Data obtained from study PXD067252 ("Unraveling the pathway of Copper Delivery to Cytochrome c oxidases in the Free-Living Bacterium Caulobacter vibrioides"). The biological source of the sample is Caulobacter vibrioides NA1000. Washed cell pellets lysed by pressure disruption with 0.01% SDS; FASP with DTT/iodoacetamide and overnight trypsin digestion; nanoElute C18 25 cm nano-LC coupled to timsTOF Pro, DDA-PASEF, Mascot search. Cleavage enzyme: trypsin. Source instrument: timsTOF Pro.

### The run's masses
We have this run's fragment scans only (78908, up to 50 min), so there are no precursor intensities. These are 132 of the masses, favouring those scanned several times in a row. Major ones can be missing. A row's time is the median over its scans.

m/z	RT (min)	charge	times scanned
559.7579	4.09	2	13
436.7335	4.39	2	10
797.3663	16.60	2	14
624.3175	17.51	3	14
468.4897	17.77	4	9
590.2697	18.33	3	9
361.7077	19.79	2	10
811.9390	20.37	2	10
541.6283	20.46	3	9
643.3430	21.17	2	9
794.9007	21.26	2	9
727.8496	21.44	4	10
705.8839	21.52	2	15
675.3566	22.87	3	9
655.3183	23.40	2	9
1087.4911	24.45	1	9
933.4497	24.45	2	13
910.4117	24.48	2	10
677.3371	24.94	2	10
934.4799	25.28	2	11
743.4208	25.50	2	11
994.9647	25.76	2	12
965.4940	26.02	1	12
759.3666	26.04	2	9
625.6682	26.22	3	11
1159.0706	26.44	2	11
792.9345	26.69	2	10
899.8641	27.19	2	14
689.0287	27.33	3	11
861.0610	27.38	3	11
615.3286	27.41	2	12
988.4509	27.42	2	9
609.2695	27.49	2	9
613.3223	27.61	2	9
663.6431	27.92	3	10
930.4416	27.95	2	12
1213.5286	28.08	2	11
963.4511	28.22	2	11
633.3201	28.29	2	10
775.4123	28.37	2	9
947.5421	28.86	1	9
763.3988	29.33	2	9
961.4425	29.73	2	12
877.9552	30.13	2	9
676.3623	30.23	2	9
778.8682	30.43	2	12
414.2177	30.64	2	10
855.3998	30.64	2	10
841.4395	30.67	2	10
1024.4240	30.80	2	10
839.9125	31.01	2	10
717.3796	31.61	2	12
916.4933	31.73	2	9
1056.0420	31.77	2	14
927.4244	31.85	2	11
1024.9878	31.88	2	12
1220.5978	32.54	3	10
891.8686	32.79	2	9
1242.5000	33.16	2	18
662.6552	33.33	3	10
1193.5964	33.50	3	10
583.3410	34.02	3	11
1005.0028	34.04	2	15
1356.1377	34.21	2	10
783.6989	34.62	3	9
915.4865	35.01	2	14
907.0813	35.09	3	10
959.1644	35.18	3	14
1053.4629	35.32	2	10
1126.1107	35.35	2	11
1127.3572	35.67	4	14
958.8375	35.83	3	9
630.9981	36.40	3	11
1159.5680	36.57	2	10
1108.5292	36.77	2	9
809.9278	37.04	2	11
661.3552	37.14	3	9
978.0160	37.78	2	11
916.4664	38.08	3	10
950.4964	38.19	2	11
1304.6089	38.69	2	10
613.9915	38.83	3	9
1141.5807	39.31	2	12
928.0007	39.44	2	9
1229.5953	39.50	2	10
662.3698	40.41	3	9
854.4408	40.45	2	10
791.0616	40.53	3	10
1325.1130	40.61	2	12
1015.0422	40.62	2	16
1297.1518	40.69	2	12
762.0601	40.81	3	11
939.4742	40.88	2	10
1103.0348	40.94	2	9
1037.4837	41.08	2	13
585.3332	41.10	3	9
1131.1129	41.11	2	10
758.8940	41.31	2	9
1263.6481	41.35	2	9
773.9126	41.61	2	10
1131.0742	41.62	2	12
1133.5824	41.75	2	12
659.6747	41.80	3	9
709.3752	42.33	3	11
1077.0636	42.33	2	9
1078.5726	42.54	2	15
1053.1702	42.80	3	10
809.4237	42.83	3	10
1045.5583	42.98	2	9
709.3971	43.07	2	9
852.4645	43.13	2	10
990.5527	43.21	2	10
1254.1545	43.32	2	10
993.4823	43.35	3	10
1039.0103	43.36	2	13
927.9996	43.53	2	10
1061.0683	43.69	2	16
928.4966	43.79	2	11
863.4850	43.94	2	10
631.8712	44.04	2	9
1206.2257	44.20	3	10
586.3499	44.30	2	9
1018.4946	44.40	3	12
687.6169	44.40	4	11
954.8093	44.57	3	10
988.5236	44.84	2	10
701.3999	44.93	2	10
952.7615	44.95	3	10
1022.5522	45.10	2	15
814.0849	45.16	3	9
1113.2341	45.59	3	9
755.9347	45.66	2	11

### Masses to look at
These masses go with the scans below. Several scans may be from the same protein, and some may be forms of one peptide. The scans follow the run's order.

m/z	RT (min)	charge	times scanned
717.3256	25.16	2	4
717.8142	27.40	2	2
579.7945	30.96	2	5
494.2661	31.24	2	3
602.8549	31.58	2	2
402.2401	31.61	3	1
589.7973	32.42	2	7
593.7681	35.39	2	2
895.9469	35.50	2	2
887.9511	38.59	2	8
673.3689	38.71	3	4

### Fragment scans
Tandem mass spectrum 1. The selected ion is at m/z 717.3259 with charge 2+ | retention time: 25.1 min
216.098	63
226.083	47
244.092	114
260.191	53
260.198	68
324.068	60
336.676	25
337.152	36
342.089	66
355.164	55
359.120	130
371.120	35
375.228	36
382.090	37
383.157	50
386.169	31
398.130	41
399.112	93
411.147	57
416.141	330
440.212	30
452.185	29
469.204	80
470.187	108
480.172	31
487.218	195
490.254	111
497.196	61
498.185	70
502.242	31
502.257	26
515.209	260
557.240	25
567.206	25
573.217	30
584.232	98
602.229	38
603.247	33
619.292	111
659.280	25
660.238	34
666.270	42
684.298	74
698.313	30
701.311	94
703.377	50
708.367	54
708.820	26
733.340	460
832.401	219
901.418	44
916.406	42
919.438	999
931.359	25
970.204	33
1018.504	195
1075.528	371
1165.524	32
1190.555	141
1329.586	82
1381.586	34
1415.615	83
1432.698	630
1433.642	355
Fragment ions: 260.198 (y2 +LK), 375.228 (y3 +D), 490.254 (y4 +D), 619.292 (y5 +E), 733.340 (y6 +N), 832.401 (y7 +V), 919.438 (y8 +S), 1018.504 (y9 +V), 1075.528 (y10 +G), 1190.555 (y11 +D), 244.092 (b2 +NE), 359.120 (b3 +D), 416.141 (b4 +G), 515.209 (b5 +V), 701.311 (b7 +SV), 901.418 (y8-H2O), 226.083 (b2-H2O), 342.089 (b3-NH3), 398.130 (b4-H2O), 399.112 (b4-NH3), 497.196 (b5-H2O), 498.185 (b5-NH3), 584.232 (b6-H2O), 216.098 (a2), 487.218 (a5), 708.820 (precursor-NH3²⁺), 1433.642 (precursor)
Match: NEDGVSVNEDDLK
Assignment confidence: 99%

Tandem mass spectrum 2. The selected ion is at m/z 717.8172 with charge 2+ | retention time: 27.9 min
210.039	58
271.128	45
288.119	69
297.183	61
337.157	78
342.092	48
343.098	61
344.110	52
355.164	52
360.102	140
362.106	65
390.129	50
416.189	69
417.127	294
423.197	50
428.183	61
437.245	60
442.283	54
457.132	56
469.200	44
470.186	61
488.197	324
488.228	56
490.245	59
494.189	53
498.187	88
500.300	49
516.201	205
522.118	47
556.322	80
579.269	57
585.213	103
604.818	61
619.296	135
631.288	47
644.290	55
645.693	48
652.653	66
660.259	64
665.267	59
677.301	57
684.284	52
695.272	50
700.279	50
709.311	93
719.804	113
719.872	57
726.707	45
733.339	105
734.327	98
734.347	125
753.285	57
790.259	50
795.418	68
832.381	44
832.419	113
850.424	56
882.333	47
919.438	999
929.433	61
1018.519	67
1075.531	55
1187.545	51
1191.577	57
Compared with scan 1, the neutral mass is about 0.98 Da heavier. Shared peaks include that scan's y4, y5, y6, y7, y8, y9 and y10. Moved by the same mass: scan 1's b3 to 360.102, b4 to 417.127, b5 to 516.201.
Fragment ions: 490.245 (y4), 619.296 (y5 +E), 733.339 (y6 +N), 832.419 (y7 +V), 919.438 (y8 +S), 1018.519 (y9 +V), 1075.531 (y10 +G), 360.102 (b3 +N(+0.98)ED), 417.127 (b4 +G), 516.201 (b5 +V), 342.092 (b3-H2O), 498.187 (b5-H2O), 585.213 (b6-H2O), 684.284 (b7-H2O), 709.311 (precursor-NH3²⁺)
Match: N(+0.98)EDGVSVNEDDLK
Assignment confidence: 98%

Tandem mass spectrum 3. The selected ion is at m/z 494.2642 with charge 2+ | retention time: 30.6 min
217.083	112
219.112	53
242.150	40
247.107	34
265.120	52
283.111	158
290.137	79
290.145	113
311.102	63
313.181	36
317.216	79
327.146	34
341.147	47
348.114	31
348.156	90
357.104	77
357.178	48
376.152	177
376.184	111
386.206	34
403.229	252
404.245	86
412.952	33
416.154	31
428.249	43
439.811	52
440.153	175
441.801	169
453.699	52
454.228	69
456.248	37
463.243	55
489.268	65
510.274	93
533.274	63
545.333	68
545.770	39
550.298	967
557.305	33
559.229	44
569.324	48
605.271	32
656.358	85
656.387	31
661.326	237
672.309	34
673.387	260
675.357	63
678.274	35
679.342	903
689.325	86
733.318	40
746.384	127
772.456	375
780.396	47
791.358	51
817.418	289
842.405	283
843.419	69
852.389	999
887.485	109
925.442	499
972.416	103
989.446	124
Fragment ions: 376.184 (y3 +NN(+0.98)K), 489.268 (y4 +L), 675.357 (y5 +W), 746.384 (y6 +A), 817.418 (y7 +A), 242.150 (b3 +AVA)
Match: AVAAWLNN(+0.98)K
Assignment confidence: 45%
Also possible: AVAAWLN(+0.98)NK (20%)
Same sequence; the site is what is uncertain.

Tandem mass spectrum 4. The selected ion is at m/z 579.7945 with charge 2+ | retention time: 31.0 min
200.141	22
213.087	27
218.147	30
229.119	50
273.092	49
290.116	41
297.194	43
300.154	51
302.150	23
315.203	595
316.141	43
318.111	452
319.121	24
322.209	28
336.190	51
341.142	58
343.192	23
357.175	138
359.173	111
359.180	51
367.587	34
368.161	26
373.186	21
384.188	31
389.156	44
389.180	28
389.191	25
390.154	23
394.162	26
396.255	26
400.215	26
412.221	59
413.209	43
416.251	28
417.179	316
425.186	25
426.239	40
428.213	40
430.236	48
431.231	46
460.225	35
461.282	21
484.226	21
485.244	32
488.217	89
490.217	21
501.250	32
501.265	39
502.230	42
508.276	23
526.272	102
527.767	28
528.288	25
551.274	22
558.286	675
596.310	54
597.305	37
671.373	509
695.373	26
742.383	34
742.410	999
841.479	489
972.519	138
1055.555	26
Fragment ions: 218.147 (y2 +AK), 315.203 (y3 +P), 501.265 (y5 +AD), 558.286 (y6 +G), 671.373 (y7 +L), 336.190 (y7²⁺), 742.410 (y8 +A), 841.479 (y9 +V), 972.519 (y10 +M), 318.111 (b3 +DAM), 417.179 (b4 +V), 488.217 (b5 +A), 200.141 (y2-H2O), 297.194 (y3-H2O), 412.221 (y4-H2O), 413.209 (y4-NH3), 290.116 (a3), 460.225 (a5), 213.087 (internal-DP), 357.175 (internal-LGAD)
Match: DAMVALGADPAK
Assignment confidence: 99%

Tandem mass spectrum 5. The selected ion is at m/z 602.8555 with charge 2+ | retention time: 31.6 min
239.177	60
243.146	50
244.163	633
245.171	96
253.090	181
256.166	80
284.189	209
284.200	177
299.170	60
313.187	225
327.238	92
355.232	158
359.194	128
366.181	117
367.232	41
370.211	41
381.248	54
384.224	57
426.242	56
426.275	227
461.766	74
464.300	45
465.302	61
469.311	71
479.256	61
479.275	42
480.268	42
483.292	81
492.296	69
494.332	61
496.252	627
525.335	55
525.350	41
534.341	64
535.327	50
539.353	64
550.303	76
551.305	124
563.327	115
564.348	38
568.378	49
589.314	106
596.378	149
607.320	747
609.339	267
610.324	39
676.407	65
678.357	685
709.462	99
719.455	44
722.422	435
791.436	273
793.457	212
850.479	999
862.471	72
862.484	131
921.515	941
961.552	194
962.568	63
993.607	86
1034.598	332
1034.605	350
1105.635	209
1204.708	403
Fragment ions: 244.163 (y2 +PK), 359.194 (y3 +D), 496.252 (y4 +H), 609.339 (y5 +I), 722.422 (y6 +L), 793.457 (y7 +A), 850.479 (y8 +G), 921.515 (y9 +A), 1034.598 (y10 +L), 1105.635 (y11 +A), 284.200 (b3 +VAL), 355.232 (b4 +A), 483.292 (b6 +GA), 596.378 (b7 +L), 709.462 (b8 +I), 961.552 (b10 +HD), 327.238 (a4), 568.378 (a7), 1204.708 (precursor), 256.166 (internal-ALA), 313.187 (internal-ALAG)
Match: VALAGALIHDPK
Assignment confidence: 99%

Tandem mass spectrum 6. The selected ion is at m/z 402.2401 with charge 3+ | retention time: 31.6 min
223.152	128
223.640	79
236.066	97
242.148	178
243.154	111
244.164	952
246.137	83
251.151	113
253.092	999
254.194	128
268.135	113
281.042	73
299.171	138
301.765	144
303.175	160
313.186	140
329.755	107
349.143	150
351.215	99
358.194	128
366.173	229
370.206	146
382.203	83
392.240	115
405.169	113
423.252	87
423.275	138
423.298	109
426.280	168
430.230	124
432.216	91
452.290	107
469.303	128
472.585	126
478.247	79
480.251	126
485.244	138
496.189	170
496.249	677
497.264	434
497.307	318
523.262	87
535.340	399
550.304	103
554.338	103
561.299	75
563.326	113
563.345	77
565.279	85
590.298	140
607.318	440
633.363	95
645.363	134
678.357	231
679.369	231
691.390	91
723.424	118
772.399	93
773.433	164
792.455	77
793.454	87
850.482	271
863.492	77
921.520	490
The same neutral mass as scan 5, at another charge and at about the same time. Shared peaks include that scan's y2, y4, y7, y8 and y9.
Fragment ions: 244.164 (y2 +PK), 496.249 (y4 +HD), 793.454 (y7 +ALI), 850.482 (y8 +G), 921.520 (y9 +A), 478.247 (y4-H2O), 242.148 (internal-LAG), 313.186 (internal-ALAG), 366.173 (internal-IHD)
Match: VALAGALIHDPK
Assignment confidence: 90%

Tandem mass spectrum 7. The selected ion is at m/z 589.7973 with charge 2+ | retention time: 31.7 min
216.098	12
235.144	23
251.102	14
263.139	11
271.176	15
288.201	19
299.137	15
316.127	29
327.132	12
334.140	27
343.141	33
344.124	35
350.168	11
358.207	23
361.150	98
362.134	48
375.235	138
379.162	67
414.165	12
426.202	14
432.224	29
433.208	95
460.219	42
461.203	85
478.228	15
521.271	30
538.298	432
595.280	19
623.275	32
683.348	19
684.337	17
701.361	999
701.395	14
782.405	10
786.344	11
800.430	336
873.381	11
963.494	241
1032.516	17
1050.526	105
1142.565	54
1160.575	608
Fragment ions: 288.201 (y2 +LR), 375.235 (y3 +S), 538.298 (y4 +Y), 701.361 (y5 +Y), 800.430 (y6 +V), 963.494 (y7 +Y), 1050.526 (y8 +S), 216.098 (b2 +QS), 379.162 (b3 +Y), 478.228 (b4 +V), 271.176 (y2-NH3), 358.207 (y3-NH3), 521.271 (y4-NH3), 683.348 (y5-H2O), 684.337 (y5-NH3), 1032.516 (y8-H2O), 361.150 (b3-H2O), 362.134 (b3-NH3), 460.219 (b4-H2O), 461.203 (b4-NH3), 786.344 (b6-H2O), 873.381 (b7-H2O), 235.144 (internal-YV-CO), 251.102 (internal-SY), 263.139 (internal-YV), 299.137 (internal-YY-CO), 327.132 (internal-YY), 414.165 (internal-YYS), 426.202 (internal-YVY)
Match: QSYVYYSLR
Assignment confidence: 99%

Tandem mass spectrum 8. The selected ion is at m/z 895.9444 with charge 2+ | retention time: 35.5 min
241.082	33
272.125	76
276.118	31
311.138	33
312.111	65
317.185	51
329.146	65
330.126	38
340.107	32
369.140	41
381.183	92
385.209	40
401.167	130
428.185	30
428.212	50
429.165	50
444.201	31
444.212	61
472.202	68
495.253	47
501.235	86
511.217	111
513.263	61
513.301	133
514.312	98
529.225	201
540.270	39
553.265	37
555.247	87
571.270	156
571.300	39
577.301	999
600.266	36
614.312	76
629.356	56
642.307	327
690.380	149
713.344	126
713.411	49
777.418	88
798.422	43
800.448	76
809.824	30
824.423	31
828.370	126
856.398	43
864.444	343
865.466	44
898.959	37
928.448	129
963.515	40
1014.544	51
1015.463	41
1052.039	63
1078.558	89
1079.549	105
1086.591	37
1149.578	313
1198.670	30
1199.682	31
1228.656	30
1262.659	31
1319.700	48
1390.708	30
Fragment ions: 381.183 (y3 +SM(+15.99)K), 577.301 (y5 +PV), 690.380 (y6 +L), 777.418 (y7 +S), 864.444 (y8 +S), 963.515 (y9 +V), 1078.558 (y10 +D), 1149.578 (y11 +A), 1262.659 (y12 +L), 1319.700 (y13 +G), 1390.708 (y14 +A), 272.125 (b3 +AAE), 401.167 (b4 +E), 472.202 (b5 +A), 529.225 (b6 +G), 642.307 (b7 +L), 713.344 (b8 +A), 828.370 (b9 +D), 513.301 (y5-CH4SO), 800.448 (y8-CH4SO), 1014.544 (y10-CH4SO), 1198.670 (y12-CH4SO), 511.217 (b6-H2O), 614.312 (a7), 330.126 (internal-AEE), 385.209 (internal-SSLP), 1199.682 (y12-CH4SO iso1)
Match: AAEEAGLADVSSLPVSM(+15.99)K
Assignment confidence: 99%

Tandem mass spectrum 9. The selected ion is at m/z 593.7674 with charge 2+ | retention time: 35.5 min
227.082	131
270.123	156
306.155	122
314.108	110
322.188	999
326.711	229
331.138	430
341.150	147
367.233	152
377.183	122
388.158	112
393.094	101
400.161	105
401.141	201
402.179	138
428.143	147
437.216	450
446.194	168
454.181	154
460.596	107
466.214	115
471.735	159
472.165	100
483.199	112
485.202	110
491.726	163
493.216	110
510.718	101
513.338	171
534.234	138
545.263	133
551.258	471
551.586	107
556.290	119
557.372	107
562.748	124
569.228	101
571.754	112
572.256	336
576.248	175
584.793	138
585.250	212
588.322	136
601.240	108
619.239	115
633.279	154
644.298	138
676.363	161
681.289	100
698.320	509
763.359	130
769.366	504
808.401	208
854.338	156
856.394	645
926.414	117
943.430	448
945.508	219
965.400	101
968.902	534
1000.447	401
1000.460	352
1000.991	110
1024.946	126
Fragment ions: 322.188 (y2 +FR), 437.216 (y3 +N(+0.98)), 551.258 (y4 +N), 698.320 (y5 +F), 769.366 (y6 +A), 856.394 (y7 +S), 943.430 (y8 +S), 1000.447 (y9 +G), 331.138 (b3 +WGS), 534.234 (y4-NH3), 681.289 (y5-NH3), 341.150 (y5-NH3²⁺), 926.414 (y8-NH3), 491.726 (y9-H2O²⁺), 400.161 (b4-H2O), 585.250 (precursor-NH3²⁺)
Match: WGSSAFNN(+0.98)FR
Assignment confidence: 98%

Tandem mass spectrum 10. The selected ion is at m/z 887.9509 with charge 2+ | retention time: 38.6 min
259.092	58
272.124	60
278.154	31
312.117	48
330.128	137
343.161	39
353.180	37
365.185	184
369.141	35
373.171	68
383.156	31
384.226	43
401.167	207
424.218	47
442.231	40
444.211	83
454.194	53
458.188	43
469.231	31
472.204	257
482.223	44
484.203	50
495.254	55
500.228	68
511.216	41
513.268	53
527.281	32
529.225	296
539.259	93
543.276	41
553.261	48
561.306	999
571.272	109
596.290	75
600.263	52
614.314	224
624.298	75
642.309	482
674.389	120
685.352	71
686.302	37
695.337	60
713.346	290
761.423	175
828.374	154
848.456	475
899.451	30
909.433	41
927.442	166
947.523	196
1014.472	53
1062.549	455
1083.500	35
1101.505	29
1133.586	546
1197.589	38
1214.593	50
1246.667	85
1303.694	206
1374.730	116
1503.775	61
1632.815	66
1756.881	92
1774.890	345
Against scan 8, the neutral mass is about 15.99 Da lighter. The peaks in common include scan 8's b3, b4, b5, b6, b7, b8 and b9. Shifted by that mass: scan 8's y5 to 561.306, y6 to 674.389, y7 to 761.423, y8 to 848.456, y9 to 947.523.
Fragment ions: 278.154 (y2 +MK), 365.185 (y3 +S), 561.306 (y5 +PV), 674.389 (y6 +L), 761.423 (y7 +S), 848.456 (y8 +S), 947.523 (y9 +V), 1062.549 (y10 +D), 1133.586 (y11 +A), 1246.667 (y12 +L), 1303.694 (y13 +G), 1374.730 (y14 +A), 1503.775 (y15 +E), 1632.815 (y16 +E), 272.124 (b3 +AAE), 401.167 (b4 +E), 472.204 (b5 +A), 529.225 (b6 +G), 642.309 (b7 +L), 713.346 (b8 +A), 828.374 (b9 +D), 927.442 (b10 +V), 1014.472 (b11 +S), 1101.505 (b12 +S), 1214.593 (b13 +L), 383.156 (b4-H2O), 454.194 (b5-H2O), 511.216 (b6-H2O), 624.298 (b7-H2O), 695.337 (b8-H2O), 909.433 (b10-H2O), 1083.500 (b12-H2O), 373.171 (a4), 444.211 (a5), 614.314 (a7), 685.352 (a8), 899.451 (a10), 1774.890 (precursor), 259.092 (internal-EE), 312.117 (internal-AEE-H2O), 330.128 (internal-AEE)
Match: AAEEAGLADVSSLPVSMK
Assignment confidence: 99%

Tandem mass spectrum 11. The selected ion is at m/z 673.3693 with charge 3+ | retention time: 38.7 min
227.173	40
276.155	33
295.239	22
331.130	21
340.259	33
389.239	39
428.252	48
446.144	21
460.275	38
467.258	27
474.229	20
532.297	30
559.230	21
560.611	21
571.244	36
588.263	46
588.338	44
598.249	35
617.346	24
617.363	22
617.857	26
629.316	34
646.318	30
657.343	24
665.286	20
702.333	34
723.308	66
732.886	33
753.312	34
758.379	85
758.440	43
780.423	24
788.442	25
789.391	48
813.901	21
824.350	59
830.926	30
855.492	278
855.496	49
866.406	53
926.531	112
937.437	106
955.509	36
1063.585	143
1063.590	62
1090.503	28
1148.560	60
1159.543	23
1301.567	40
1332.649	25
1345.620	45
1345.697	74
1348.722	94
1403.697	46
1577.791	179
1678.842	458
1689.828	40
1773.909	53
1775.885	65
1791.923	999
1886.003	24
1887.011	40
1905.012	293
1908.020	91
Fragment ions: 276.155 (y2 +EK), 389.239 (y3 +L), 460.275 (y4 +A), 588.338 (y5 +Q), 758.440 (y7 +GL), 855.492 (y8 +P), 428.252 (y8²⁺), 926.531 (y9 +A), 1063.590 (y10 +H), 532.297 (y10²⁺), 617.346 (y12²⁺ +GI), 1348.722 (y13 +D), 1577.791 (y15 +ND), 789.391 (y15²⁺), 1678.842 (y16 +T), 1791.923 (y17 +L), 1905.012 (y18 +L), 227.173 (b2 +IL), 340.259 (b3 +L), 955.509 (b9), 830.926 (y16-H2O²⁺), 1773.909 (y17-H2O), 1887.011 (y18-H2O), 467.258 (internal-PGLQA)
Match: ILLTNDDGIHAPGLQALEK
Assignment confidence: 99%

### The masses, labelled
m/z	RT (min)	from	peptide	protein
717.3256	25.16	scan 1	NEDGVSVNEDDLK	acnA
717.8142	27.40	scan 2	N(+0.98)EDGVSVNEDDLK	acnA
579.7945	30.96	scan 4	DAMVALGADPAK	acnA
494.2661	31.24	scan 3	AVAAWLNN(+0.98)K (only a guess)	acnA, if the peptide is right
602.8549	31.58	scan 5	VALAGALIHDPK	ABC transporter ATP-binding protein (A0A0H3C816)
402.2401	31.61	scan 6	VALAGALIHDPK	ABC transporter ATP-binding protein (A0A0H3C816)
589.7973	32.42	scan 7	QSYVYYSLR	acnA
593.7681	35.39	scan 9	WGSSAFNN(+0.98)FR	acnA
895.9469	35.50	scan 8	AAEEAGLADVSSLPVSM(+15.99)K	acnA
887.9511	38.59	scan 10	AAEEAGLADVSSLPVSMK	acnA
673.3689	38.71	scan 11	ILLTNDDGIHAPGLQALEK	surE

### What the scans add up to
- Scans 1, 2, 4, 7, 8, 9 and 10: 5 peptides of Aconitate hydratase (acnA, A0A0H3CE29). These scans cover residues 18-44, 53-65, 107-118 and 164-173 of its 895 residues. Scan 3 may belong here too.